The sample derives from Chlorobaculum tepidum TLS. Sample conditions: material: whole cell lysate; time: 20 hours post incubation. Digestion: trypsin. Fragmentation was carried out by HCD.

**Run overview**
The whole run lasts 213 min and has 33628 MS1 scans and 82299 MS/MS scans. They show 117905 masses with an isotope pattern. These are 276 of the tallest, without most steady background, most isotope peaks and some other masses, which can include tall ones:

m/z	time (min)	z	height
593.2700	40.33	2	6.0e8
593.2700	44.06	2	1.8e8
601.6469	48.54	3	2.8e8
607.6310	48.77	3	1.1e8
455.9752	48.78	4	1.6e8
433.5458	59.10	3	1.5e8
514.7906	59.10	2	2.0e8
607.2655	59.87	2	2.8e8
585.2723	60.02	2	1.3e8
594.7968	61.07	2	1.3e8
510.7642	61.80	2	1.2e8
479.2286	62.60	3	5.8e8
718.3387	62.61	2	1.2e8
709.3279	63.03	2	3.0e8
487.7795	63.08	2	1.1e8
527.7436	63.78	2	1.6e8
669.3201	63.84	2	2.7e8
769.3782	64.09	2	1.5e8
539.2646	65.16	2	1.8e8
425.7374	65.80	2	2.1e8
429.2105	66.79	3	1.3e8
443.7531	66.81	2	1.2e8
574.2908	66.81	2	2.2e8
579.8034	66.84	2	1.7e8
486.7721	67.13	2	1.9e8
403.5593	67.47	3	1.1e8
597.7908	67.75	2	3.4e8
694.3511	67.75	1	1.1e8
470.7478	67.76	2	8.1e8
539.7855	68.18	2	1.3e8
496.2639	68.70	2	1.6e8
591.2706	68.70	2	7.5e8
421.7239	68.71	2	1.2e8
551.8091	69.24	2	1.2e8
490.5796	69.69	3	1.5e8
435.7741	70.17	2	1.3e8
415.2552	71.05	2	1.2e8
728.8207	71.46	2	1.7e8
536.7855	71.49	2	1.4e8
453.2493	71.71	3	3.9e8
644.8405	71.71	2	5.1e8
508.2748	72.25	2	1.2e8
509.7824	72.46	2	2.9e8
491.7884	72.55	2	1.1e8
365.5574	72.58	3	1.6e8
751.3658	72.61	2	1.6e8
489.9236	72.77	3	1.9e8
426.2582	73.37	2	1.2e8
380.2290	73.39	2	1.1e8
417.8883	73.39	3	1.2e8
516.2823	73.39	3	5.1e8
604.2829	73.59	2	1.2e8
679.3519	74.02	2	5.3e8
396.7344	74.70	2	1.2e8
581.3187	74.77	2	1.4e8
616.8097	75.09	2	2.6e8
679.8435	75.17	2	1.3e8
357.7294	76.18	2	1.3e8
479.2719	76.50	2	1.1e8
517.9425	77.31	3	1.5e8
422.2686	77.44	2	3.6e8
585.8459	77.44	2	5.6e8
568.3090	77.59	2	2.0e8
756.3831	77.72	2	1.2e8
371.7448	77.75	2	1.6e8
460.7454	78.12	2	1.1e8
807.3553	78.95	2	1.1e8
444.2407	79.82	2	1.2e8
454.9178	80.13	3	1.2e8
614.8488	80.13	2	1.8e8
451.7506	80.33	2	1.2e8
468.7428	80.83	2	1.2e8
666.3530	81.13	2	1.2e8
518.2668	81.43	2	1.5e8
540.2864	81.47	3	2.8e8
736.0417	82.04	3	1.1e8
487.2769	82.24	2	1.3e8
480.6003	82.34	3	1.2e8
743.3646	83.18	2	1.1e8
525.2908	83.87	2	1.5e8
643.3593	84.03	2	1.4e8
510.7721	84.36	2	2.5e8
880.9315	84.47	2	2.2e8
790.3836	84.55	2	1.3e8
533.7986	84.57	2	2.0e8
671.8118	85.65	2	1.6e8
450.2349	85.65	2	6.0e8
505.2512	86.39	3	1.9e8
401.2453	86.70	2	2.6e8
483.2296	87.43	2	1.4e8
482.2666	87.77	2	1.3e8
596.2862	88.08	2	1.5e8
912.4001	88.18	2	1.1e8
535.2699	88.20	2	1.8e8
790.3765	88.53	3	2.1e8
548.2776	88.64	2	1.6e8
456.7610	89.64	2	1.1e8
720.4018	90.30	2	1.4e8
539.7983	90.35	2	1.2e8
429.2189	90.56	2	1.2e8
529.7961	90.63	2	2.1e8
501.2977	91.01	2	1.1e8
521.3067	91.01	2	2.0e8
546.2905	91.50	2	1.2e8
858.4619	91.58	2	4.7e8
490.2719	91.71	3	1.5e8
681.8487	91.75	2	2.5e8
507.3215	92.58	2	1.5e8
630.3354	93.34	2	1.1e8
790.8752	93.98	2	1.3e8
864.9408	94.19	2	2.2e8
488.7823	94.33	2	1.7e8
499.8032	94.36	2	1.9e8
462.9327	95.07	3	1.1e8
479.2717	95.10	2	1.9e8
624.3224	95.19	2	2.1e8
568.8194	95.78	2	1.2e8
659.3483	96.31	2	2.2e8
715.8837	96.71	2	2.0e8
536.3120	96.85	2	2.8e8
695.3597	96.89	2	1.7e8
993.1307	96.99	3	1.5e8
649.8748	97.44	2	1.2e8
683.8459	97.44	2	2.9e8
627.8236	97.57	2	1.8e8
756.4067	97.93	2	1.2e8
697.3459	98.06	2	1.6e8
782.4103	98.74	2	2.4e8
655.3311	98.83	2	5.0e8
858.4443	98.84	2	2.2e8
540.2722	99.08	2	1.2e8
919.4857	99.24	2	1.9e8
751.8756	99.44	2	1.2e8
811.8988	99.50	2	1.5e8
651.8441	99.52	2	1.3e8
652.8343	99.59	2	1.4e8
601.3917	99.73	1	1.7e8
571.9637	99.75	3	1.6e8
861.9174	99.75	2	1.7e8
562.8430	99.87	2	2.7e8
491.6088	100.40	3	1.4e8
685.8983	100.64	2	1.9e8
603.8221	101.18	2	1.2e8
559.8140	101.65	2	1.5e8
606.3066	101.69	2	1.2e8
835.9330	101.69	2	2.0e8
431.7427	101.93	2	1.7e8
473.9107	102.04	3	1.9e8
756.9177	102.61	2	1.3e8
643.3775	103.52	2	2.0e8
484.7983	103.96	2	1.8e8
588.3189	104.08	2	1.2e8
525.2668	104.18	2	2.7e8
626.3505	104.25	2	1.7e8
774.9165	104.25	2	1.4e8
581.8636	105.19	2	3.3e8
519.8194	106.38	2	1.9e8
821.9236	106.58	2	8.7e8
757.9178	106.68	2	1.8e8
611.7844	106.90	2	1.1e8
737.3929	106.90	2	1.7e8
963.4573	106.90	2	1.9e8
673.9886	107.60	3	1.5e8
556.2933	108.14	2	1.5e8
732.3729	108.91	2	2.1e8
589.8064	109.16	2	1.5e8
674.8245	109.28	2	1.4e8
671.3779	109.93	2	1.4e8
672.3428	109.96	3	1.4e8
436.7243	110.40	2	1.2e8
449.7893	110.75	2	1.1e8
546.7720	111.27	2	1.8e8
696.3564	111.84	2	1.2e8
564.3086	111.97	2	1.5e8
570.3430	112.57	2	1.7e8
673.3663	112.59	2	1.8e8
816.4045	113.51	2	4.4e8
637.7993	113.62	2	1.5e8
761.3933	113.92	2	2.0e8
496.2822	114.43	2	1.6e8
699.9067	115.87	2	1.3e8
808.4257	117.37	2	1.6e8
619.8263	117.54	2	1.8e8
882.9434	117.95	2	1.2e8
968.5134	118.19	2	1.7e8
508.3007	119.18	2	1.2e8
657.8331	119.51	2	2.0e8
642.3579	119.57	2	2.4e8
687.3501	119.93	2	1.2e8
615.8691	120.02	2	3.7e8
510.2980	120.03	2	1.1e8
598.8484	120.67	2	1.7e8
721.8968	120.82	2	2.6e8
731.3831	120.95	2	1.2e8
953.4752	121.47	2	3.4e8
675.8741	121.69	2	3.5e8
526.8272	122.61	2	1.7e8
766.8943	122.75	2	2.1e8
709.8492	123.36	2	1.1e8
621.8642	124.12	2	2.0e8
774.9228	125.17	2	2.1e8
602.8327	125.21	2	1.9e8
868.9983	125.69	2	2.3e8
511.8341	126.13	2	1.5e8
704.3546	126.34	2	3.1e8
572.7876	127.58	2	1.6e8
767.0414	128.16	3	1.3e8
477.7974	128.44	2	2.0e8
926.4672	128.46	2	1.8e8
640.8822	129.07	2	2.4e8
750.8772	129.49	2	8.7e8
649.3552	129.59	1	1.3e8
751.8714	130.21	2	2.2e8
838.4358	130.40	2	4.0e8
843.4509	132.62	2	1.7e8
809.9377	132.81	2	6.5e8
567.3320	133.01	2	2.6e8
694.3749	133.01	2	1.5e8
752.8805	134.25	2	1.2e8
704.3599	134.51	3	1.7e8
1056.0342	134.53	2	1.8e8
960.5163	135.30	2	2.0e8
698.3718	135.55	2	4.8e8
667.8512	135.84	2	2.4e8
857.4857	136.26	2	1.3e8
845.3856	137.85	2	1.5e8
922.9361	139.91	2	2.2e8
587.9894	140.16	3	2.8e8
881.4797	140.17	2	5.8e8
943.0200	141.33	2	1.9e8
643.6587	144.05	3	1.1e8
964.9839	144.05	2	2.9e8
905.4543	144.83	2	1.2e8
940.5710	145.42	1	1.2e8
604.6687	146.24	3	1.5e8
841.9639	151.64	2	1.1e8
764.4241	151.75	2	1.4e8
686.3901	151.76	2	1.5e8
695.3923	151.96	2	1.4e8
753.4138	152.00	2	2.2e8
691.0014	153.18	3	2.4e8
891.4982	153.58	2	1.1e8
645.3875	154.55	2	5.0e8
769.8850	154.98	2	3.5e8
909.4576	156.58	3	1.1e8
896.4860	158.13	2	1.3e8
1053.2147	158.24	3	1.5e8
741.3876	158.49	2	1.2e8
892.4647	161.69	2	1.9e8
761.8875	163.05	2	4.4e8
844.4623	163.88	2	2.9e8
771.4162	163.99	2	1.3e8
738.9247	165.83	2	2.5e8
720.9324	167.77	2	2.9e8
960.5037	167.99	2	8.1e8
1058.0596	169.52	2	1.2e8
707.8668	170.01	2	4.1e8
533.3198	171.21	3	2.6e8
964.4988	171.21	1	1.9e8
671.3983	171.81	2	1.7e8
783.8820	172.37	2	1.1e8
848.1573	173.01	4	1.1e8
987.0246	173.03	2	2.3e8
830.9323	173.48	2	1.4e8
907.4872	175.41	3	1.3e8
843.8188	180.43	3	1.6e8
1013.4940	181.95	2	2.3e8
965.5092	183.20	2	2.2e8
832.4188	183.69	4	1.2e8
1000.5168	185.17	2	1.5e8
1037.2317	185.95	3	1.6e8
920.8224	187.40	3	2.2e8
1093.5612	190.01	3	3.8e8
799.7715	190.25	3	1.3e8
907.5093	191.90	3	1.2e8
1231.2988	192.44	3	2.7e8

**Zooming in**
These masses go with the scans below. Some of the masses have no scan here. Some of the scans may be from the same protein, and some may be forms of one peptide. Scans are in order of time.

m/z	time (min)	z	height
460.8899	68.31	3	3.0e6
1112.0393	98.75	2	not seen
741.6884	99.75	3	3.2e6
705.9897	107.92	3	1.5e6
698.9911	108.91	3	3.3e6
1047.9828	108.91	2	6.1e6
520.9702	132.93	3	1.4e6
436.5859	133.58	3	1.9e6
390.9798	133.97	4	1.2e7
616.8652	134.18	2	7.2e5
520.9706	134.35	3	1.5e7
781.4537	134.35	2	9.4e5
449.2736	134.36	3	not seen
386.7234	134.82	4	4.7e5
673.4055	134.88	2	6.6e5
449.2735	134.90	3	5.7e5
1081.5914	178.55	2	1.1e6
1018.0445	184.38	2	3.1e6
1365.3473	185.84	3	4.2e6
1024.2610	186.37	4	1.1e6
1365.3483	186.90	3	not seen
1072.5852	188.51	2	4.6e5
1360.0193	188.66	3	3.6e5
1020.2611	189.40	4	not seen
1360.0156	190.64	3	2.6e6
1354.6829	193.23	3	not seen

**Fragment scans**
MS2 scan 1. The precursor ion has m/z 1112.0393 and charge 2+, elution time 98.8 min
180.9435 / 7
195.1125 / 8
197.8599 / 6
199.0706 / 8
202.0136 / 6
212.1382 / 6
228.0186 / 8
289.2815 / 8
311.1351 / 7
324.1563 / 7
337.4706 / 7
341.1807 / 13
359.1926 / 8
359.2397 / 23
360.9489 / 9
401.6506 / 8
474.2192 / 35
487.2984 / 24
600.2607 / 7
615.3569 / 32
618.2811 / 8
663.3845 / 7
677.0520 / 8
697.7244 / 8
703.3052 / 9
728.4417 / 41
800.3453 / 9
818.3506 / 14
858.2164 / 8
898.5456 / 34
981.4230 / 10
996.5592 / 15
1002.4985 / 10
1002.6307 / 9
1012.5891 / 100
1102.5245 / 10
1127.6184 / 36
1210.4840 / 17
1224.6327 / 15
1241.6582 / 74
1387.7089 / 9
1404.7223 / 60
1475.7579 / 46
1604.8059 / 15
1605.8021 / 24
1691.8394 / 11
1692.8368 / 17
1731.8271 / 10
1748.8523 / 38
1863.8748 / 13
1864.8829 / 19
Fragment ions:
y3	359.2397
y4	487.2984
y5	615.3569
y6	728.4417
y8	898.5456
y9	1012.5891
y10	1127.6184
y11	1241.6582
y12	1404.7223
y13	1475.7579
y14	1604.8059
y15	1691.8394
y16	1748.8523
y17	1863.8748
b3	359.1926
b4	474.2192
b8	818.3506
b9	981.4230
b11	1210.4840
y11-NH3	1224.6327
y16-NH3	1731.8271
b2-H2O	212.1382
b3-H2O	341.1807
b6-H2O	600.2607
b8-H2O	800.3453
precursor-H2O^2	1102.5245
y14 iso1	1605.8021
y15 iso1	1692.8368
y17 iso1	1864.8829
Peptide matches:
- KTEDGSEAYNDNGILQQAIR picked at isotope +1 - 0.99

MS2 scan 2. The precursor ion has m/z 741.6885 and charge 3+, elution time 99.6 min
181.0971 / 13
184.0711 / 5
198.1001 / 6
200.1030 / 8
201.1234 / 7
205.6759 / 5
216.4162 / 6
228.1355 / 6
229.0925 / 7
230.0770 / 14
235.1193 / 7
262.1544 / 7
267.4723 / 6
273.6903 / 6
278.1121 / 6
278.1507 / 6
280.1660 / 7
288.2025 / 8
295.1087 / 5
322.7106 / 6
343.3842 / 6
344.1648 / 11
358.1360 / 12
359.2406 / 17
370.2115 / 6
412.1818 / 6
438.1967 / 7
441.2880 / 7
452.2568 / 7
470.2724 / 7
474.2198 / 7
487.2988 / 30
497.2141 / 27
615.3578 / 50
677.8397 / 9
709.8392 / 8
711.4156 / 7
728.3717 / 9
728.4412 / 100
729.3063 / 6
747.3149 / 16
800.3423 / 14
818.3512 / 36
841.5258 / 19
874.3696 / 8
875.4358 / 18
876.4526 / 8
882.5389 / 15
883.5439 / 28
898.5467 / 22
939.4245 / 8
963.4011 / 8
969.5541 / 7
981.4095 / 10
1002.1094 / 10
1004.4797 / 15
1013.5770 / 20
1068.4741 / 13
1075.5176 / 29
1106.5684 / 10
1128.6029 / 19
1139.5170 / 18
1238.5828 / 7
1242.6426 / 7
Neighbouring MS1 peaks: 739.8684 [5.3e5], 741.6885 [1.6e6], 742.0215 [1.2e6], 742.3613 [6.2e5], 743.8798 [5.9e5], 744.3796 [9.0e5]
Fragment ions:
y2	288.2025
y3	359.2406
y4	487.2988
y5	615.3578
y6	728.4412
y7	841.5258
y8	898.5467
y9	1013.5770
y10	1128.6029
y11	1242.6426
b4	474.2198
b7	747.3149
b8	818.3512
b9	981.4095
y4-NH3	470.2724
y6-NH3	711.4156
b7-H2O	729.3063
b8-H2O	800.3423
b9-H2O	963.4011
internal-QA	200.1030
internal-ND	230.0770
internal-YN	278.1121
internal-LQQ	370.2115
Peptide matches:
- KTEDGSEAYNDN[Deamidated]GILQQAIR - 0.99

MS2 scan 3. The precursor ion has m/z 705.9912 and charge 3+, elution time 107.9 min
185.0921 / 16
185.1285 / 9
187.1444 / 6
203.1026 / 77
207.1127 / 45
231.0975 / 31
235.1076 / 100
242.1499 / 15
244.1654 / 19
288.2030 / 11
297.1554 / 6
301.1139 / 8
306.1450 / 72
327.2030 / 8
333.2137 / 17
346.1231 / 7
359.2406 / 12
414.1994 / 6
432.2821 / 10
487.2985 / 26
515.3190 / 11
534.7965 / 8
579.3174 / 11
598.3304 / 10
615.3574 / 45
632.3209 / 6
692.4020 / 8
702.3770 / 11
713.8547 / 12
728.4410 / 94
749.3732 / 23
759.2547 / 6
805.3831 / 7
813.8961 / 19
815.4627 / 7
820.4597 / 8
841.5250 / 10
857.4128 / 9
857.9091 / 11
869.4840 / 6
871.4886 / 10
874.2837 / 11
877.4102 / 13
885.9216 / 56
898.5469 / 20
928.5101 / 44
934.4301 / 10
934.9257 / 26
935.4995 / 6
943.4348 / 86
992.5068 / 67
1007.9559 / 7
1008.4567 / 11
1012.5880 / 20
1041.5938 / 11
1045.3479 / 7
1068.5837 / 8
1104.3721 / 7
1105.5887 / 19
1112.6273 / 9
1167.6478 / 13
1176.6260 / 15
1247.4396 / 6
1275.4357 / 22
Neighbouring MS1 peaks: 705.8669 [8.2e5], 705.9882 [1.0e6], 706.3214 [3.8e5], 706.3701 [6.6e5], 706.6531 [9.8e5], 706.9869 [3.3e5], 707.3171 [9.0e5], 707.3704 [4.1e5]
Compared with scan 2, this peptide measures about 107.09 Da lighter. Shared peaks include scan 2's y2, y3, y4, y5, y6, y7 and y8.
Fragment ions:
y2	288.2030
y3	359.2406
y4	487.2985
y5	615.3574
y6	728.4410
y7	841.5250
y8	898.5469
y9	1012.5880
y11^2	632.3209
y12^2	713.8547
y13^2	749.3732
y14^2	813.8961
y15^2	857.4128
y16^2	885.9216
y17^2	943.4348
y18^2	1007.9559
b2	231.0975
b3	346.1231
b10	1104.3721
b12	1275.4357
y5-NH3	598.3304
y14-NH3^2	805.3831
y16-NH3^2	877.4102
y17-H2O^2	934.4301
y17-NH3^2	934.9257
a2	203.1026
a12	1247.4396
internal-AI	185.1285
internal-AY-CO	207.1127
internal-AY	235.1076
internal-LQ	242.1499
y15^2 iso1	857.9091
y18^2 iso1	1008.4567
Peptide matches:
- TEDGSEAYNDNGILQQAIR with a sodium ion in place of a proton (+21.982 Da) (unlocalised) - 0.90

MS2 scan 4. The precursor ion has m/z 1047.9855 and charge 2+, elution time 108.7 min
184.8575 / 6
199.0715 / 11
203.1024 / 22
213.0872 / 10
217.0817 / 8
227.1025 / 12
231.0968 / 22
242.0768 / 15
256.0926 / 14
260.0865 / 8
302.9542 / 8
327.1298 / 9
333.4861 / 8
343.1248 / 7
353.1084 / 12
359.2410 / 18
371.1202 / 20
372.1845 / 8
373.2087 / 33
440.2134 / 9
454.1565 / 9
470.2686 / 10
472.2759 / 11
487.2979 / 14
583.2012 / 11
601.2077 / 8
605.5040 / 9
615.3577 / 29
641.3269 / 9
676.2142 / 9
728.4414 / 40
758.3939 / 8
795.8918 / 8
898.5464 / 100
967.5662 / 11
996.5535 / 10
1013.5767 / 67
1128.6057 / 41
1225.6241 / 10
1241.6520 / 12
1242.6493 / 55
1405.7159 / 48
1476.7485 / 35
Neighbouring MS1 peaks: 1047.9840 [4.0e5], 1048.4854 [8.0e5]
Against scan 2, this peptide measures about 128.09 Da lighter. Shared peaks include that scan's y3, y4, y5, y6, y8, y9, y10 and y11.
Fragment ions:
y3	359.2410
y4	487.2979
y5	615.3577
y6	728.4414
y8	898.5464
y9	1013.5767
y10	1128.6057
y11	1242.6493
y12	1405.7159
y13	1476.7485
b2	231.0968
y4-NH3	470.2686
y9-NH3	996.5535
y11-NH3	1225.6241
b2-H2O	213.0872
b6-H2O	601.2077
a2	203.1024
internal-SE-H2O	199.0715
internal-SE	217.0817
internal-DGS-H2O	242.0768
internal-DGS	260.0865
Peptide matches:
- TEDGSEAYNDN[Deamidated]GILQQAIR - 0.99

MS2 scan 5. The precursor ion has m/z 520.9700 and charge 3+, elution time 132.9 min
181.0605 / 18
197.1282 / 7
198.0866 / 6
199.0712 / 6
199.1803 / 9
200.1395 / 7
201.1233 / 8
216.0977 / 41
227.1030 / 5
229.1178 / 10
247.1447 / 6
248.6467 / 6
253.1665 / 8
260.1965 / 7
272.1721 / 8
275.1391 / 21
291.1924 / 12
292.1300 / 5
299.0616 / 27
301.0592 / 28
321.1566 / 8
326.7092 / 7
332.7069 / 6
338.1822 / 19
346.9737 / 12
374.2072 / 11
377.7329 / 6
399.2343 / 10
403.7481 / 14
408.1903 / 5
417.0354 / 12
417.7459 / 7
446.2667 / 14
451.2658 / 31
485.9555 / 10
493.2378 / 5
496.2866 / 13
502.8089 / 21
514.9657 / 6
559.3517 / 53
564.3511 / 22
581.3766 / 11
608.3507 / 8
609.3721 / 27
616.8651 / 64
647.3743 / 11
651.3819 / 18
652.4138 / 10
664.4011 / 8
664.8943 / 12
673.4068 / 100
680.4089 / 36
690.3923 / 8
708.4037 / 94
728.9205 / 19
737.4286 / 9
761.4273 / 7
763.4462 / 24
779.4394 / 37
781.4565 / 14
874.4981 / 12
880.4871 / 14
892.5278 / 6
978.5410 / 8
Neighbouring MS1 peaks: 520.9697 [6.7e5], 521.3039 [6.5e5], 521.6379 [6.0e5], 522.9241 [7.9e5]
Fragment ions:
y2	272.1721
y5	664.4011
y5^2	332.7069
y7^2	446.2667
y8^2	502.8089
y9^2	559.3517
y10^2	616.8651
y11^2	673.4068
b2	216.0977
y5-NH3	647.3743
y7-NH3	874.4981
y10-NH3^2	608.3507
y11-NH3^2	664.8943
y12-NH3^2	728.9205
b2-H2O	198.0866
b2-NH3	199.0712
precursor-H2O^3	514.9657
Peptide matches:
- SQLDLLNIVHRPR - 0.99
Likely co-fragmented peptide: LREPLATAGSLLYR (3+, m/z 520.63): y2 338.1822, b3 399.2343, y3 451.2658, b4 496.2866, y4 564.3511, b5 609.3721, y5 651.3819, b6 680.4089, y6 708.4037, y7 779.4394, b7 781.4565, y8 880.4871

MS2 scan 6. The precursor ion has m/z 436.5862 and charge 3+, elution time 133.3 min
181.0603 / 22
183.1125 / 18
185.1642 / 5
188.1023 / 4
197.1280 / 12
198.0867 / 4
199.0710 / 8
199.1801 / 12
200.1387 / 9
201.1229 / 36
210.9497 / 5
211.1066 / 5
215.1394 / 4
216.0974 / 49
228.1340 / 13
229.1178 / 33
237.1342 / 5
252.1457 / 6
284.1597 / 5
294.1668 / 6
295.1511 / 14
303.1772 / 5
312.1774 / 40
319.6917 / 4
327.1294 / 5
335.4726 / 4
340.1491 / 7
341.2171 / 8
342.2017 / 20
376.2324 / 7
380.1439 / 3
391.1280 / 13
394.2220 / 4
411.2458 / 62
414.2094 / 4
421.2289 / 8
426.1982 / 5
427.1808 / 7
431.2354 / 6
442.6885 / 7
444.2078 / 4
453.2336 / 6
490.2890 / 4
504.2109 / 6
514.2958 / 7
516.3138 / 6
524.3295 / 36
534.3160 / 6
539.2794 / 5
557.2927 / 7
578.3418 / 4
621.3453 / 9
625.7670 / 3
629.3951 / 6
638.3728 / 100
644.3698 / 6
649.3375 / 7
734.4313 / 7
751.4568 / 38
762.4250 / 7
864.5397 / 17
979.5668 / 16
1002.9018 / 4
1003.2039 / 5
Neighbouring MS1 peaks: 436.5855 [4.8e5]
Relative to scan 5, the neutral mass is about 253.15 Da lighter. Recurring here: scan 5's b2. Shifted by that mass, divided by the ion's charge: that scan's y5 to 411.2458 (y3 here), y7^2 to 319.6917 (y5^2 here), y8^2 to 376.2324 (y6^2 here), y10^2 to 490.2890 (y8^2 here).
Fragment ions:
y2	312.1774
y3	411.2458
y4	524.3295
y5	638.3728
y5^2	319.6917
y6	751.4568
y6^2	376.2324
y7	864.5397
y8	979.5668
y8^2	490.2890
b2	216.0974
b4	444.2078
b5	557.2927
y2-H2O	294.1668
y2-NH3	295.1511
y3-NH3	394.2220
y5-NH3	621.3453
y6-NH3	734.4313
b2-H2O	198.0867
b2-NH3	199.0710
b4-H2O	426.1982
b4-NH3	427.1808
b5-H2O	539.2794
a2	188.1023
internal-LN-CO	200.1387
internal-LD-CO	201.1229
internal-LN	228.1340
internal-LD	229.1178
internal-VH	237.1342
internal-LLN	341.2171
internal-LDL	342.2017
Peptide matches:
- SQLDLLNIVHR - 0.99

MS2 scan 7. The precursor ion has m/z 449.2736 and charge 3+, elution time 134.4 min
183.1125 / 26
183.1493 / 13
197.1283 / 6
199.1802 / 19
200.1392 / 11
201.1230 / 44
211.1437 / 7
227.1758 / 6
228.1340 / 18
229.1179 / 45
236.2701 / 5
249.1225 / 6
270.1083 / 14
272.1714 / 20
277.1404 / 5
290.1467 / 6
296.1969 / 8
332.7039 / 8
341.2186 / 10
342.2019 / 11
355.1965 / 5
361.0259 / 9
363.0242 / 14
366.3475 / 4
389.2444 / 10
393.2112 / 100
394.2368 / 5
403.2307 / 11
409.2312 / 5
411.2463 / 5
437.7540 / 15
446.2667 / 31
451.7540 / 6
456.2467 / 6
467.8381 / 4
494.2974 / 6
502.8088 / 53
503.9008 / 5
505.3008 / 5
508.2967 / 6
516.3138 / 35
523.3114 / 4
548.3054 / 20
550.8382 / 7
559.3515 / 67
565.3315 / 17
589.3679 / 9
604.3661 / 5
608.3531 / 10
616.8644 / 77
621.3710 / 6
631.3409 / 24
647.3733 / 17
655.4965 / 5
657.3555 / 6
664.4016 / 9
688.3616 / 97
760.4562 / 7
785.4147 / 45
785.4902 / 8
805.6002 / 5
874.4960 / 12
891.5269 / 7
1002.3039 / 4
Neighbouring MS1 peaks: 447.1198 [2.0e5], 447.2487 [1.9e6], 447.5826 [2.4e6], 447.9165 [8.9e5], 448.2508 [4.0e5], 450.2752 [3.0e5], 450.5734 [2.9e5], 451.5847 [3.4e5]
Compared with scan 5, this peptide measures about 215.09 Da lighter. The peaks in common include scan 5's y2, y5, y5^2, y7^2, y8^2, y9^2 and y10^2.
Fragment ions:
y2	272.1714
y4	565.3315
y5	664.4016
y5^2	332.7039
y6^2	389.2444
y7	891.5269
y7^2	446.2667
y8^2	502.8088
y9^2	559.3515
y10^2	616.8644
b2	229.1179
b3	342.2019
y3-NH3	411.2463
y4-NH3	548.3054
y5-NH3	647.3733
y6-NH3	760.4562
y7-NH3	874.4960
y7-NH3^2	437.7540
y8-NH3^2	494.2974
y9-NH3^2	550.8382
y10-NH3^2	608.3531
a2	201.1230
internal-LL-CO	199.1802
internal-LN-CO	200.1392
internal-LL	227.1758
internal-LN	228.1340
internal-LLN	341.2186
internal-DLLN	456.2467
Peptide matches:
- LDLLNIVHRPR - 0.99

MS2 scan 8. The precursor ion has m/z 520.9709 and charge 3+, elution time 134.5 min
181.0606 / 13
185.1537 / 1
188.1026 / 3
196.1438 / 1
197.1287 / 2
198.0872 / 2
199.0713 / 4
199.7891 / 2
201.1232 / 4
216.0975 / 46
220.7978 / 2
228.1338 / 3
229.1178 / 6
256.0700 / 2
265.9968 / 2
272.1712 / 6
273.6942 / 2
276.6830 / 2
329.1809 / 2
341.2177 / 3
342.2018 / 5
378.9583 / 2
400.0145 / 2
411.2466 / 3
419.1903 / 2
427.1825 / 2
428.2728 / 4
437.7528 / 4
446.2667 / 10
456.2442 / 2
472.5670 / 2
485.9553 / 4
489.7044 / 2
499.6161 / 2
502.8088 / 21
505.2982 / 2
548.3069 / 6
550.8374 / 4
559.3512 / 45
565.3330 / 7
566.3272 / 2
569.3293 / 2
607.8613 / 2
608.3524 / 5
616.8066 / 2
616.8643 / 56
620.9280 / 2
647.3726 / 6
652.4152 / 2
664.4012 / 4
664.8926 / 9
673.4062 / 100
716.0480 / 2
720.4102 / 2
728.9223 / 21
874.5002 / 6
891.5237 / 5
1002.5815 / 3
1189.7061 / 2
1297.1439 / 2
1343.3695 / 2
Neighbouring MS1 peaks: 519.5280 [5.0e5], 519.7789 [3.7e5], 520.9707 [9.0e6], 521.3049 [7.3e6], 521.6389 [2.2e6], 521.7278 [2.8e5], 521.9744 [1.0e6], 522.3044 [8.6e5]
Same precursor as scan 5, but 2 min later. Shared peaks include scan 5's b2, y2, y5, y7^2, y8^2, y9^2, y10^2 and y11^2.
Fragment ions:
y2	272.1712
y3	428.2728
y4	565.3330
y5	664.4012
y7	891.5237
y7^2	446.2667
y8^2	502.8088
y9^2	559.3512
y10^2	616.8643
y11^2	673.4062
b2	216.0975
b3	329.1809
y3-NH3	411.2466
y4-NH3	548.3069
y5-NH3	647.3726
y7-NH3	874.5002
y7-NH3^2	437.7528
y9-NH3^2	550.8374
y10-H2O^2	607.8613
y10-NH3^2	608.3524
y11-NH3^2	664.8926
y12-NH3^2	728.9223
b2-H2O	198.0872
b2-NH3	199.0713
b4-NH3	427.1825
a2	188.1026
internal-LD-CO	201.1232
internal-LN	228.1338
internal-LD	229.1178
internal-LLN	341.2177
internal-LDL	342.2018
internal-DLLN	456.2442
Peptide matches:
- SQLDLLNIVHRPR - 0.99

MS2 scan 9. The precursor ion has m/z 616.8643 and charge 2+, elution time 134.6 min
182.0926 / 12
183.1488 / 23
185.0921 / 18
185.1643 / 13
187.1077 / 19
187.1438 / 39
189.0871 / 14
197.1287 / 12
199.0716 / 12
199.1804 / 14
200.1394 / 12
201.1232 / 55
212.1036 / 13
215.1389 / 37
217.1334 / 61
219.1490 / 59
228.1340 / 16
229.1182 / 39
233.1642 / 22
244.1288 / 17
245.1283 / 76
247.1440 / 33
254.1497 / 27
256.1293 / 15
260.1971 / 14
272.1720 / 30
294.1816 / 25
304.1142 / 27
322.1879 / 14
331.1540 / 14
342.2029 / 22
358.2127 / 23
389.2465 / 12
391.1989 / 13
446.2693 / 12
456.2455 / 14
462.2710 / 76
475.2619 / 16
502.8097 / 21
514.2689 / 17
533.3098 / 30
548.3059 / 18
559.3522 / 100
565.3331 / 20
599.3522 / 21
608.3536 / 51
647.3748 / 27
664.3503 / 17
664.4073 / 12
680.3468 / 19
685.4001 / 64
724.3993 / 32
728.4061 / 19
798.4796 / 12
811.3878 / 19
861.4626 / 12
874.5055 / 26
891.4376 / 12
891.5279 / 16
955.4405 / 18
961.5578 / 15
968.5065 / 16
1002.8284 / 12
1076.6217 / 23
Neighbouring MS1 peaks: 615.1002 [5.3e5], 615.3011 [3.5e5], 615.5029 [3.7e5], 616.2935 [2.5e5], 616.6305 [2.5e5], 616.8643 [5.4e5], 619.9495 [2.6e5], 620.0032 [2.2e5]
Compared with scan 7, this peptide measures about 113.08 Da lighter. Shared peaks include scan 7's y2, y4, y5, y6^2, y7, y7^2, y8^2 and y9^2. Moved by the same mass: that scan's b3 to 229.1182 (b2 here).
Fragment ions:
y2	272.1720
y4	565.3331
y5	664.4073
y6^2	389.2465
y7	891.5279
y7^2	446.2693
y8^2	502.8097
y9^2	559.3522
b2	229.1182
b3	342.2029
b4	456.2455
b8	961.5578
y4-NH3	548.3059
y5-NH3	647.3748
y7-NH3	874.5055
a2	201.1232
precursor-NH3^2	608.3536
Peptide matches:
- DLLNIVHRPR - 0.99

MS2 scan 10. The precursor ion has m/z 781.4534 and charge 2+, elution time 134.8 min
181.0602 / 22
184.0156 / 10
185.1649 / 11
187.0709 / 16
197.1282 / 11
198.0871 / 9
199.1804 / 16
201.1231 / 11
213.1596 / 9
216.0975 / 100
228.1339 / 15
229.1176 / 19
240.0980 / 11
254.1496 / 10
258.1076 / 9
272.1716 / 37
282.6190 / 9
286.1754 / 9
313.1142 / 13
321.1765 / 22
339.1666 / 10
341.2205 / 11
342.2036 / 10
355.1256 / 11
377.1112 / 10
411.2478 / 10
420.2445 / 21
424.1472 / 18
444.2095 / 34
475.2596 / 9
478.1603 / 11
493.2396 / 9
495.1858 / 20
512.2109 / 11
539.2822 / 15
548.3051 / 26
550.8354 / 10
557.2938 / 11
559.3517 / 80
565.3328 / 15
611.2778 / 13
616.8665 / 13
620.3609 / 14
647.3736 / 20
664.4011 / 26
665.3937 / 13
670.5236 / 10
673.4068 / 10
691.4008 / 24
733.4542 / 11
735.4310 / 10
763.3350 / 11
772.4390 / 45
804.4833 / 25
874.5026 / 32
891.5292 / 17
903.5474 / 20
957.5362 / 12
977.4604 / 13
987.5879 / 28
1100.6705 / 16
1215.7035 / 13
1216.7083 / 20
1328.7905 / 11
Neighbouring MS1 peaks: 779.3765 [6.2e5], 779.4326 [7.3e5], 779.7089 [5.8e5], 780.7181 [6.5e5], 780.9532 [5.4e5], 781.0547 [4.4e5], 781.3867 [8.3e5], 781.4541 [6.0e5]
Fragment ions:
y2	272.1716
y4	565.3328
y5	664.4011
y7	891.5292
y9^2	559.3517
y10^2	616.8665
y11^2	673.4068
b2	216.0975
b4	444.2095
b5	557.2938
y3-NH3	411.2478
y4-NH3	548.3051
y5-NH3	647.3736
y7-NH3	874.5026
y8-NH3	987.5879
y9-NH3	1100.6705
y9-NH3^2	550.8354
y10-NH3	1215.7035
y11-NH3	1328.7905
b2-H2O	198.0871
b5-H2O	539.2822
precursor-NH3^2	772.4390
internal-IV-CO	185.1649
internal-LD-CO	201.1231
internal-IV	213.1596
internal-LN	228.1339
internal-LD	229.1176
internal-LLN	341.2205
internal-LDL	342.2036
y10-NH3 iso1	1216.7083
Peptide matches:
- SQLDLLNIVHRPR picked at isotope +1 - 0.99

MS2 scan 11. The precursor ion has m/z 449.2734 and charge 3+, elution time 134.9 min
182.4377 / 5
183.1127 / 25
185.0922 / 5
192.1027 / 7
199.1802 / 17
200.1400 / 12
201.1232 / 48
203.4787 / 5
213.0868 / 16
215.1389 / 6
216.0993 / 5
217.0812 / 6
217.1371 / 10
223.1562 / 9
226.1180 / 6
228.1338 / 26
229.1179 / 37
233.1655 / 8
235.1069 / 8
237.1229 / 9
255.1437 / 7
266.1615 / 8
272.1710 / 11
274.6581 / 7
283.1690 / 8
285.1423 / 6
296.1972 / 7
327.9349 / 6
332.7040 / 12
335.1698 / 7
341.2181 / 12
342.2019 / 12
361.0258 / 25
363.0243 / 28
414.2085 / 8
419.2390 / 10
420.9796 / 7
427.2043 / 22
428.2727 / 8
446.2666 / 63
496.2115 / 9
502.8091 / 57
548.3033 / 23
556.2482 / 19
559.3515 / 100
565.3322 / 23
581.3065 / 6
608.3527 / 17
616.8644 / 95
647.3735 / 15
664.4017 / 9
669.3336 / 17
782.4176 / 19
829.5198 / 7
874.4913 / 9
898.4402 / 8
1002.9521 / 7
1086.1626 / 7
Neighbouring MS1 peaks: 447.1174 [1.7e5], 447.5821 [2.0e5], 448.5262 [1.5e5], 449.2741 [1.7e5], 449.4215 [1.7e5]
Same precursor as scan 7. Recurring here: that scan's y2, y4, y5, y5^2, y7^2, y8^2, y9^2 and y10^2.
Fragment ions:
y2	272.1710
y3	428.2727
y4	565.3322
y4^2	283.1690
y5	664.4017
y5^2	332.7040
y7^2	446.2666
y8^2	502.8091
y9^2	559.3515
y10^2	616.8644
b2	229.1179
b3	342.2019
y2-NH3	255.1437
y4-NH3	548.3033
y4-NH3^2	274.6581
y5-NH3	647.3735
y10-NH3^2	608.3527
a2	201.1232
internal-LN-CO	200.1400
internal-LN	228.1338
internal-LLN	341.2181
Peptide matches:
- LDLLNIVHRPR - 0.99

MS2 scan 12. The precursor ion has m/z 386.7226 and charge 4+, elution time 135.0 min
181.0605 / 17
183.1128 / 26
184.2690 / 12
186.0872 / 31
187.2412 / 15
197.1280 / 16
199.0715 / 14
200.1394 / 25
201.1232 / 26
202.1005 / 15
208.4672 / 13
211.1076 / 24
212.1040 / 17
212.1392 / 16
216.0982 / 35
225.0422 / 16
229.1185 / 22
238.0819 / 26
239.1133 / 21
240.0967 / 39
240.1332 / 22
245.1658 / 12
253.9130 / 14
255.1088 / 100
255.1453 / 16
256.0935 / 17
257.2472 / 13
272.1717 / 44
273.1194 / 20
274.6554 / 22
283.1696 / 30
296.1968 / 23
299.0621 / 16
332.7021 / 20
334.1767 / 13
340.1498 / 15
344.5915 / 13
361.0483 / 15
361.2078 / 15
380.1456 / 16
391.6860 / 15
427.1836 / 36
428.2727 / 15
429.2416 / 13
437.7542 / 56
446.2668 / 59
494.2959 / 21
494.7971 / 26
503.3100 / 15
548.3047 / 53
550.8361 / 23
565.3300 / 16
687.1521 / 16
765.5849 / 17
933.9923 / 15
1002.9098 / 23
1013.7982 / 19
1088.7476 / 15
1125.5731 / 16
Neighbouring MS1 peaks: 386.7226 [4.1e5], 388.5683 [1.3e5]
Relative to scan 5, the neutral mass is about 17.03 Da lighter. Shared peaks include scan 5's b2, y2 and y5^2. Shifted by that mass, divided by the ion's charge: scan 5's y7^2 to 437.7542, y8^2 to 494.2959, y9^2 to 550.8361.
Fragment ions:
y2	272.1717
y3	428.2727
y4	565.3300
y4^2	283.1696
y5^2	332.7021
y7^2	437.7542
y8^2	494.2959
y9^2	550.8361
b2	216.0982
y2-NH3	255.1453
y4-NH3	548.3047
y4-NH3^2	274.6554
y7-NH3^2	429.2416
b2-NH3	199.0715
b4-NH3	427.1836
Peptide matches:
- SQLDLLN[Ammonia-loss]IVHRPR - 0.70

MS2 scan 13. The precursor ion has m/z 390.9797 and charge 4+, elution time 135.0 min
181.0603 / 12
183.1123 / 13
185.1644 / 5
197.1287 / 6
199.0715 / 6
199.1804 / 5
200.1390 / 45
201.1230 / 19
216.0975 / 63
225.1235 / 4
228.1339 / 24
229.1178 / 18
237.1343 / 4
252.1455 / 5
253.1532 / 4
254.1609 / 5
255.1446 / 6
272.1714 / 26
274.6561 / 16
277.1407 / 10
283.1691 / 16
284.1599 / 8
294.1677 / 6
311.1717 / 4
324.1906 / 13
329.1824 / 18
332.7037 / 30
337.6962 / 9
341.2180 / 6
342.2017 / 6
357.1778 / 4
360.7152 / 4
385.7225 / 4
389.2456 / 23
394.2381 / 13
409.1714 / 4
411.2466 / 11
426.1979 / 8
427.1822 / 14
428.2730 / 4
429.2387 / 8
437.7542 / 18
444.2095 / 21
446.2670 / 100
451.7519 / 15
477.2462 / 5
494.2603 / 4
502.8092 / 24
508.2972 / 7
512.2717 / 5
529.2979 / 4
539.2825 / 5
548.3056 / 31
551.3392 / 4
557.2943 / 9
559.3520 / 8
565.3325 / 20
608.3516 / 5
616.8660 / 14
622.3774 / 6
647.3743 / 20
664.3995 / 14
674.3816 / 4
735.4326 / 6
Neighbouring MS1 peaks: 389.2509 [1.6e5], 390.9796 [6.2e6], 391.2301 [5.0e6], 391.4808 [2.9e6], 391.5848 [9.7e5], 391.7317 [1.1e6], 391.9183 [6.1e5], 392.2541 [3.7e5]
The same neutral mass as scan 8, at another charge. Recurring here: that scan's y2, y3, y4, y5, y7^2, y8^2, y9^2 and y10^2.
Fragment ions:
y2	272.1714
y3	428.2730
y4	565.3325
y4^2	283.1691
y5	664.3995
y5^2	332.7037
y6^2	389.2456
y7^2	446.2670
y8^2	502.8092
y9^2	559.3520
y10^2	616.8660
b2	216.0975
b3	329.1824
b4	444.2095
b5	557.2943
y2-H2O	254.1609
y2-NH3	255.1446
y3-NH3	411.2466
y4-NH3	548.3056
y4-NH3^2	274.6561
y5-NH3	647.3743
y5-NH3^2	324.1906
y7-NH3^2	437.7542
y10-NH3^2	608.3516
b2-NH3	199.0715
b3-H2O	311.1717
b4-H2O	426.1979
b4-NH3	427.1822
b5-H2O	539.2825
a5	529.2979
internal-LN-CO	200.1390
internal-LD-CO	201.1230
internal-LN	228.1339
internal-LD	229.1178
internal-VH	237.1343
internal-HR	294.1677
internal-LLN	341.2180
internal-LDL	342.2017
internal-QLD	357.1778
Peptide matches:
- SQLDLLNIVHRPR - 0.99

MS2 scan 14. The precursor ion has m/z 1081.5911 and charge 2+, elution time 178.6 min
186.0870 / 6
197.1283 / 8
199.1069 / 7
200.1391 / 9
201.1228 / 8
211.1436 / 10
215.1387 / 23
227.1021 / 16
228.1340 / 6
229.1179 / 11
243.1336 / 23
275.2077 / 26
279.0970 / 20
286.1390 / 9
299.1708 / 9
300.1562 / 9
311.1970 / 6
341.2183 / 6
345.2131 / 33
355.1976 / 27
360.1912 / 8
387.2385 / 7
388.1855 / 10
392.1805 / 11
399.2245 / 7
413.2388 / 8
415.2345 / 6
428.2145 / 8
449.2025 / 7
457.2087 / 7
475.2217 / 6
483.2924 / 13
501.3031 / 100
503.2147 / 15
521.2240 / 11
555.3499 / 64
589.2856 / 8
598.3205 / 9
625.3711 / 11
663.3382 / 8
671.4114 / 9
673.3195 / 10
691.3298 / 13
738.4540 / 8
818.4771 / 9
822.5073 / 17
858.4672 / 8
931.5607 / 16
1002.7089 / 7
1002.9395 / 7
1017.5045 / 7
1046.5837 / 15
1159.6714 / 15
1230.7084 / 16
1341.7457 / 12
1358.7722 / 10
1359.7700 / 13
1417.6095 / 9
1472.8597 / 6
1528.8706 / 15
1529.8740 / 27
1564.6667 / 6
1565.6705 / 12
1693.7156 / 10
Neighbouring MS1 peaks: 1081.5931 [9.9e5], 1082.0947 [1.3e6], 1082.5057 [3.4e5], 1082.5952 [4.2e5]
Fragment ions:
y2	275.2077
y4	501.3031
y6	671.4114
y7	818.4771
y8	931.5607
y9	1046.5837
y10	1159.6714
y11	1230.7084
y12	1358.7722
y14	1528.8706
b2	243.1336
b4	521.2240
b6	691.3298
y4-H2O	483.2924
y12-NH3	1341.7457
b3-H2O	388.1855
b4-H2O	503.2147
b6-H2O	673.3195
a2	215.1387
a6	663.3382
internal-PE-CO	199.1069
internal-DL-CO	201.1228
internal-IP	211.1436
internal-PE	227.1021
internal-DL	229.1179
internal-YD	279.0970
internal-DLG	286.1390
internal-GIQ	299.1708
internal-AID	300.1562
internal-PEK	355.1976
internal-LYD	392.1805
internal-DLGI	399.2245
internal-AIDL	413.2388
internal-FGIP	415.2345
internal-QAID	428.2145
internal-YDLG	449.2025
y12 iso1	1359.7700
y14 iso1	1529.8740
Peptide matches:
- ELYDLGIQAIDLFGIPEKK - 0.99

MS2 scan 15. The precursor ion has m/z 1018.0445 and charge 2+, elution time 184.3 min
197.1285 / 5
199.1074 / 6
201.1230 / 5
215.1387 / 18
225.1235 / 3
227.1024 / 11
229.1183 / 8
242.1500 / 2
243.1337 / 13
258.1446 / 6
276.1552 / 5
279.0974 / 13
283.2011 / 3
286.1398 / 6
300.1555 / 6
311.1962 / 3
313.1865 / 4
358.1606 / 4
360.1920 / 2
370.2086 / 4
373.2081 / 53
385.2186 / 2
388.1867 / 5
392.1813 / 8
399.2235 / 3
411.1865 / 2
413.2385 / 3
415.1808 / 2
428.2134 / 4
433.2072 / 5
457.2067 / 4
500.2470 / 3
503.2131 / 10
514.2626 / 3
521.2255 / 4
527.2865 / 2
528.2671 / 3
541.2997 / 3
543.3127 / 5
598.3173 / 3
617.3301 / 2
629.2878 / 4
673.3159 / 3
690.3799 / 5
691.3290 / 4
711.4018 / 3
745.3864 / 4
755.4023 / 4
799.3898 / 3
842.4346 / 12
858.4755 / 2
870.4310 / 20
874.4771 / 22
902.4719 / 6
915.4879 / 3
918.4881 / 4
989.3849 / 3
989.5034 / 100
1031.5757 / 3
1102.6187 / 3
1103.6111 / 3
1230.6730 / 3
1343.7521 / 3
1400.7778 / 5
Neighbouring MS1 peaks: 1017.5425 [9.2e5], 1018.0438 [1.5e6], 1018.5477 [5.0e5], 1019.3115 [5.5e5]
Fragment ions:
y2	276.1552
y3	373.2081
y5	543.3127
y6	690.3799
y8	918.4881
y9	1031.5757
y10	1102.6187
y11	1230.6730
y12	1343.7521
y13	1400.7778
b2	243.1337
b4	521.2255
b6	691.3290
y2-H2O	258.1446
b2-H2O	225.1235
b3-H2O	388.1867
b4-H2O	503.2131
b6-H2O	673.3159
a2	215.1387
internal-DLG	286.1398
internal-AID	300.1555
internal-IQA	313.1865
internal-GIQA	370.2086
internal-LYD	392.1813
internal-DLGI	399.2235
internal-AIDL	413.2385
internal-QAID	428.2134
internal-DLFG	433.2072
Peptide matches:
- ELYDLGIQAIDLFGIPEK picked at isotope +1 - 0.99

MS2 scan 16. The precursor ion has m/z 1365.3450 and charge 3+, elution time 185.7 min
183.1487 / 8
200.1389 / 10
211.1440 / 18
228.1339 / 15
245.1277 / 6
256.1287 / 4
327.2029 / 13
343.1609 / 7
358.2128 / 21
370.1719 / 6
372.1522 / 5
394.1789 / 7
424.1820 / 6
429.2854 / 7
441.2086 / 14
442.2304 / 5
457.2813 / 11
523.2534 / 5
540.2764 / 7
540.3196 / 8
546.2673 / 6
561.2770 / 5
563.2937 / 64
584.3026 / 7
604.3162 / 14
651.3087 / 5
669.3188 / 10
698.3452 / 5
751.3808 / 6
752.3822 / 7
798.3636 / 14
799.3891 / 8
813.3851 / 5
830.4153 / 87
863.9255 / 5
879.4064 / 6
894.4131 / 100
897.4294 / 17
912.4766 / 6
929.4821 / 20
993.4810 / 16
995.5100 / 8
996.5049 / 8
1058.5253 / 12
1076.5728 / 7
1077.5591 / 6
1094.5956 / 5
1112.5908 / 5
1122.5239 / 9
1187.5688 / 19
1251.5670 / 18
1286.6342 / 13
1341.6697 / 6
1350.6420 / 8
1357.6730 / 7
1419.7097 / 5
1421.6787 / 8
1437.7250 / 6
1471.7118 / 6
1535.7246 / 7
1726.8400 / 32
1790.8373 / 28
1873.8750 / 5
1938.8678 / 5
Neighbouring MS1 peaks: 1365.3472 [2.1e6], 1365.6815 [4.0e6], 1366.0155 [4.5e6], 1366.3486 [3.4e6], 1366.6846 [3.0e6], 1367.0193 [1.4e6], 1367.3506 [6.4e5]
Fragment ions:
y5	563.2937
y8	894.4131
y9	993.4810
y10	1122.5239
y11	1251.5670
y12	1350.6420
y13	1421.6787
y14	1535.7246
y17	1790.8373
b2	228.1339
b3	327.2029
b5	584.3026
b6	698.3452
b7	799.3891
b8	912.4766
b10	1112.5908
b12	1341.6697
y5-NH3	546.2673
y8-CH4SO	830.4153
y9-CH4SO	929.4821
y10-CH4SO	1058.5253
y11-CH4SO	1187.5688
y12-CH4SO	1286.6342
y13-CH4SO	1357.6730
y14-CH4SO	1471.7118
y17-CH4SO	1726.8400
y18-CH4SO	1873.8750
b9-H2O	995.5100
b9-NH3	996.5049
b13-NH3	1437.7250
a2	200.1389
internal-PL-CO	183.1487
internal-PL	211.1440
internal-FP	245.1277
internal-PGT	256.1287
internal-NDL	343.1609
internal-FPL	358.2128
internal-PGTN	370.1719
internal-QEN	372.1522
internal-FVM[Oxidation]	394.1789
internal-PGTNA	441.2086
internal-VNDL	442.2304
internal-LVFP	457.2813
internal-PGTNAV	540.2764
internal-PLFVM[Oxidation]	604.3162
Peptide matches:
- NLVQENTLTVNDLVFPLFVM[Oxidation]PGTNAVEEVPSM[Oxidation]PGSFR - 0.90

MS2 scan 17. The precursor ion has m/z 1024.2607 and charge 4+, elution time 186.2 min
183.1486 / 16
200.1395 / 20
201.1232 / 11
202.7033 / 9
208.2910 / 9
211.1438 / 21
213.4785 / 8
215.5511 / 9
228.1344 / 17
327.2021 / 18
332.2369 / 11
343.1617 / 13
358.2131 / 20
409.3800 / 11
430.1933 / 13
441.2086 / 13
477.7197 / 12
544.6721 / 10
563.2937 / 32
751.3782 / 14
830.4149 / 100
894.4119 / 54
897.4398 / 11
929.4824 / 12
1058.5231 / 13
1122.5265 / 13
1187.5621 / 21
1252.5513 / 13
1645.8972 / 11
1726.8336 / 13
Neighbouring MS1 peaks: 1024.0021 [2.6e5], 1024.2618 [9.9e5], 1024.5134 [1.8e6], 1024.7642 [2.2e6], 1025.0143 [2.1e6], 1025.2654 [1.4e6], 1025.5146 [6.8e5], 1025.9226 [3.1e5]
Same neutral mass as scan 16, in a different charge state. The peaks in common include that scan's b2, b3, y5, y8 and y10.
Fragment ions:
y5	563.2937
y8	894.4119
y10	1122.5265
b2	228.1344
b3	327.2021
y8-CH4SO	830.4149
y9-CH4SO	929.4824
y10-CH4SO	1058.5231
y11-CH4SO	1187.5621
y17-CH4SO	1726.8336
a2	200.1395
internal-NDL	343.1617
internal-FPL	358.2131
internal-TVND	430.1933
internal-PGTNA	441.2086
Peptide matches:
- NLVQENTLTVNDLVFPLFVM[Oxidation]PGTNAVEEVPSM[Oxidation]PGSFR - 0.60

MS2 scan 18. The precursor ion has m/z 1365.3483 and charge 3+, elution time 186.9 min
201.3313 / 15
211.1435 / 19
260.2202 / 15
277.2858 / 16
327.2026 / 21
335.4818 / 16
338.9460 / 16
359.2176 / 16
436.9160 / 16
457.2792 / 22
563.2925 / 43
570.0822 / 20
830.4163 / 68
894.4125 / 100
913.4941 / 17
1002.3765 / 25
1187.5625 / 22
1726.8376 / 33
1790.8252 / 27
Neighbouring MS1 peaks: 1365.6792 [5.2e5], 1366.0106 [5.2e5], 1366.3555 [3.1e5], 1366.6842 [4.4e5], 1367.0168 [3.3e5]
The same precursor as scan 16. Recurring here: scan 16's b3, y5, y8 and y17.
Fragment ions:
y5	563.2925
y8	894.4125
y17	1790.8252
b3	327.2026
y8-CH4SO	830.4163
y11-CH4SO	1187.5625
y17-CH4SO	1726.8376
internal-LVFP	457.2792
Peptide matches:
- NLVQENTLTVNDLVFPLFVM[Oxidation]PGTNAVEEVPSM[Oxidation]PGSFR - 0.60

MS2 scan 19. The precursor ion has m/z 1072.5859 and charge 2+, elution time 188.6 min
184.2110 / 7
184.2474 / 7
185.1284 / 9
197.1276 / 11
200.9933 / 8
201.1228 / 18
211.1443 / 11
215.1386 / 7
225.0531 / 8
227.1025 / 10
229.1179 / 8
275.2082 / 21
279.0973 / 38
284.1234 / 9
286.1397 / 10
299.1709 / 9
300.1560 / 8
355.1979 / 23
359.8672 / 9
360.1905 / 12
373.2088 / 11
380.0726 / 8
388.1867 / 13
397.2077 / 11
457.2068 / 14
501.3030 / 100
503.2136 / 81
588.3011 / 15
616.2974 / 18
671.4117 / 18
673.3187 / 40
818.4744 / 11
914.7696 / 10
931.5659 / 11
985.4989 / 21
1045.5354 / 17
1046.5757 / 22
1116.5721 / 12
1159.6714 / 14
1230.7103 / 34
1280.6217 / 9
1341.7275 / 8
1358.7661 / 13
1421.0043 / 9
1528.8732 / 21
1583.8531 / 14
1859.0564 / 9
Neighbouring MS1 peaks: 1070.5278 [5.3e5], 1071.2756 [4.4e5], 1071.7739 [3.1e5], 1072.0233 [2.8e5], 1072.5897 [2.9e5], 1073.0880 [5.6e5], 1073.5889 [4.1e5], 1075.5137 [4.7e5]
Compared with scan 14, this peptide measures about 18.01 Da lighter. Recurring here: scan 14's y4, y6, y7, y8, y10, y11, y12 and y14. Shifted by that mass: scan 14's b4 to 503.2136, b6 to 673.3187.
Fragment ions:
y2	275.2082
y4	501.3030
y6	671.4117
y7	818.4744
y8	931.5659
y10	1159.6714
y11	1230.7103
y12	1358.7661
y14	1528.8732
b3	388.1867
b4	503.2136
b5	616.2974
b6	673.3187
b9	985.4989
a2	197.1276
a3	360.1905
a5	588.3011
internal-AI	185.1284
internal-DL-CO	201.1228
internal-IP	211.1443
internal-PE	227.1025
internal-DL	229.1179
internal-YD	279.0973
internal-DLG	286.1397
internal-GIQ	299.1709
internal-AID	300.1560
internal-PEK	355.1979
internal-GIPE	397.2077
Peptide matches:
- [Glu->pyro-Glu]-ELYDLGIQAIDLFGIPEKK - 0.75

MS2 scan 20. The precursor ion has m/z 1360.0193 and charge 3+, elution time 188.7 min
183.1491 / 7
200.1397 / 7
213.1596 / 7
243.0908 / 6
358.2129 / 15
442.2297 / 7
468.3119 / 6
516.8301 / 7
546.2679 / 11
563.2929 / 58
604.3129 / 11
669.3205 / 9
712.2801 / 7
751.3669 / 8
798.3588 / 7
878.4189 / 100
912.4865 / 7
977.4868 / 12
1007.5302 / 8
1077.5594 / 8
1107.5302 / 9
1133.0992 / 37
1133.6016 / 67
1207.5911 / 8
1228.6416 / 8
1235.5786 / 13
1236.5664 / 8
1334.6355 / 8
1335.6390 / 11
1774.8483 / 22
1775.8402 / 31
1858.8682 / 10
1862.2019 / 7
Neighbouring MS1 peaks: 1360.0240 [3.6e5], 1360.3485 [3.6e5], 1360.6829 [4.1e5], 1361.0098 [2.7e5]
Compared with scan 16, the neutral mass is about 15.98 Da lighter. The peaks in common include scan 16's b8 and y5. Moved by the same mass: that scan's y8 to 878.4189, y9 to 977.4868, y11 to 1235.5786, y12 to 1334.6355, y17 to 1774.8483.
Fragment ions:
y5	563.2929
y8	878.4189
y9	977.4868
y11	1235.5786
y12	1334.6355
y17	1774.8483
b8	912.4865
y5-NH3	546.2679
y14-H2O^2	751.3669
a2	200.1397
internal-LV	213.1596
internal-FPL	358.2129
internal-VNDL	442.2297
internal-PLFVM[Oxidation]	604.3129
y12 iso1	1335.6390
y17 iso1	1775.8402
Peptide matches:
- NLVQENTLTVNDLVFPLFVM[Oxidation]PGTNAVEEVPSMPGSFR - 0.60

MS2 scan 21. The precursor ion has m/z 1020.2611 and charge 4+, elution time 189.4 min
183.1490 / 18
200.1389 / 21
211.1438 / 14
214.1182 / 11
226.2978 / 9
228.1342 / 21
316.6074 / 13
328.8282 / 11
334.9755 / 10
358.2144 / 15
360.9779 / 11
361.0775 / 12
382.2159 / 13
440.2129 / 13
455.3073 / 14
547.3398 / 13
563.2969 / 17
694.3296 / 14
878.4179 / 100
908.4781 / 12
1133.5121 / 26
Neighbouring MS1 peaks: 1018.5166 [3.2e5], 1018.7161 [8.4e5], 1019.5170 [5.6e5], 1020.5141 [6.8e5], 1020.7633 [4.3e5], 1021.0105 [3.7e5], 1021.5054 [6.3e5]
Compared with scan 16, this peptide measures about 16.00 Da lighter. Shared peaks include scan 16's b2 and y5. Moved by the same mass: scan 16's y8 to 878.4179.
Fragment ions:
y5	563.2969
y6	694.3296
y8	878.4179
b2	228.1342
a2	200.1389
internal-PL-CO	183.1490
internal-PL	211.1438
internal-VN	214.1182
internal-FPL	358.2144
Peptide matches:
- NLVQENTLTVNDLVFPLFVM[Oxidation]PGTNAVEEVPSMPGSFR - 0.60

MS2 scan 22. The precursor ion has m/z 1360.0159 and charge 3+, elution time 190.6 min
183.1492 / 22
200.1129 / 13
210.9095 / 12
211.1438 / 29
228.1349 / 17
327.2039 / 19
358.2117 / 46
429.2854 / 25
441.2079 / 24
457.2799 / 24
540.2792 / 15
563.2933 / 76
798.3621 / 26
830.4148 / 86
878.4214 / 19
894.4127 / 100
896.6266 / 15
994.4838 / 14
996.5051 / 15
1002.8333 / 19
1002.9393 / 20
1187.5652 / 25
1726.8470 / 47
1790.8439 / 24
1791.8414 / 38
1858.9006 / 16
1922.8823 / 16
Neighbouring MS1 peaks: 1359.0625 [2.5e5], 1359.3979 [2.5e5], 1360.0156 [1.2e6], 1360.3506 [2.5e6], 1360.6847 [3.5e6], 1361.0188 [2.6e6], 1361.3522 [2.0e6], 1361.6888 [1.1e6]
Relative to scan 16, this peptide measures about 15.99 Da lighter. Shared peaks include scan 16's b2, b3, y5, y8 and y17.
Fragment ions:
y5	563.2933
y8	894.4127
y17	1790.8439
b2	228.1349
b3	327.2039
y8-CH4SO	830.4148
y11-CH4SO	1187.5652
y17-CH4SO	1726.8470
b9-NH3	996.5051
internal-FPL	358.2117
internal-PGTNA	441.2079
internal-LVFP	457.2799
internal-PGTNAV	540.2792
y17 iso1	1791.8414
Peptide matches:
- NLVQENTLTVNDLVFPLFVMPGTNAVEEVPSM[Oxidation]PGSFR - 0.60

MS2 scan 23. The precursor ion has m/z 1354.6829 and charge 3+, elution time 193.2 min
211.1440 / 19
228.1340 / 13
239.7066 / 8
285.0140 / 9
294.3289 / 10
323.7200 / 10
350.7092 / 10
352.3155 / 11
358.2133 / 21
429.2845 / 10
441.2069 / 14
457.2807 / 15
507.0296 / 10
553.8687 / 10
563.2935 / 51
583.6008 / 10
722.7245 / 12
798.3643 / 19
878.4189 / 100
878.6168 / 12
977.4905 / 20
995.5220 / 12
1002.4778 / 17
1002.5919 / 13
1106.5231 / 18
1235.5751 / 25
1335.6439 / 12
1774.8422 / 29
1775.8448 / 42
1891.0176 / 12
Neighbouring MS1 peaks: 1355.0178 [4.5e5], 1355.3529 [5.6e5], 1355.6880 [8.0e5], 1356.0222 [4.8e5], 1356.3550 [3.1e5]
Fragment ions:
y5	563.2935
y8	878.4189
y9	977.4905
y10	1106.5231
y11	1235.5751
y17	1774.8422
b2	228.1340
b9-H2O	995.5220
internal-PL	211.1440
internal-FPL	358.2133
internal-PGTNA	441.2069
internal-LVFP	457.2807
y17 iso1	1775.8448
Peptide matches:
- NLVQENTLTVNDLVFPLFVMPGTNAVEEVPSMPGSFR - 0.60

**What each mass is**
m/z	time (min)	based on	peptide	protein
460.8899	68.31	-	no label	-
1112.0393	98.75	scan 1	KTEDGSEAYNDNGILQQAIR picked at isotope +1	hemB
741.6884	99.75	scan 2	KTEDGSEAYNDN[Deamidated]GILQQAIR	hemB
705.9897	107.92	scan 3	TEDGSEAYNDNGILQQAIR with a sodium ion in place of a proton (+21.982 Da); the site is not settled	hemB
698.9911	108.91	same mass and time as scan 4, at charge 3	TEDGSEAYNDN[Deamidated]GILQQAIR	hemB
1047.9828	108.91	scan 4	TEDGSEAYNDN[Deamidated]GILQQAIR	hemB
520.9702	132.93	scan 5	SQLDLLNIVHRPR	hemB
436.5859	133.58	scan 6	SQLDLLNIVHR	hemB
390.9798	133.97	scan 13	SQLDLLNIVHRPR	hemB
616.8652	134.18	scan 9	DLLNIVHRPR	hemB
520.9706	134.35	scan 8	SQLDLLNIVHRPR	hemB
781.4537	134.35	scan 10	SQLDLLNIVHRPR picked at isotope +1	hemB
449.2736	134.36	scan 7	LDLLNIVHRPR	hemB
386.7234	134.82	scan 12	SQLDLLN[Ammonia-loss]IVHRPR (uncertain)	hemB, if the peptide is right
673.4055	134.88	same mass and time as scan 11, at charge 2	LDLLNIVHRPR	hemB
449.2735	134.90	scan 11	LDLLNIVHRPR	hemB
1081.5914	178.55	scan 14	ELYDLGIQAIDLFGIPEKK	hemB
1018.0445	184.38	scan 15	ELYDLGIQAIDLFGIPEK picked at isotope +1	hemB
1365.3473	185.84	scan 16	NLVQENTLTVNDLVFPLFVM[Oxidation]PGTNAVEEVPSM[Oxidation]PGSFR	hemB
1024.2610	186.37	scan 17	NLVQENTLTVNDLVFPLFVM[Oxidation]PGTNAVEEVPSM[Oxidation]PGSFR (uncertain)	hemB, if the peptide is right
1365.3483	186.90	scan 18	NLVQENTLTVNDLVFPLFVM[Oxidation]PGTNAVEEVPSM[Oxidation]PGSFR (uncertain)	hemB, if the peptide is right
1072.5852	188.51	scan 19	[Glu->pyro-Glu]-ELYDLGIQAIDLFGIPEKK (uncertain)	hemB, if the peptide is right
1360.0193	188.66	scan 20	NLVQENTLTVNDLVFPLFVM[Oxidation]PGTNAVEEVPSMPGSFR (uncertain)	hemB, if the peptide is right
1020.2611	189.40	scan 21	NLVQENTLTVNDLVFPLFVM[Oxidation]PGTNAVEEVPSMPGSFR (uncertain)	hemB, if the peptide is right
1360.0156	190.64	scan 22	NLVQENTLTVNDLVFPLFVMPGTNAVEEVPSM[Oxidation]PGSFR (uncertain)	hemB, if the peptide is right
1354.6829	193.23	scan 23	NLVQENTLTVNDLVFPLFVMPGTNAVEEVPSMPGSFR (uncertain)	hemB, if the peptide is right

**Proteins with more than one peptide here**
- Scans 1, 2, 3, 4, 5, 6, 7, 8, 9, 10, 11, 13, 14, 15 and 16: 9 peptides of Delta-aminolevulinic acid dehydratase (hemB, Q8KCJ0). These scans cover residues 2-14, 24-60 and 72-109 of its 328 residues. Scans 12, 17, 18, 19, 20, 21, 22 and 23 may belong here too.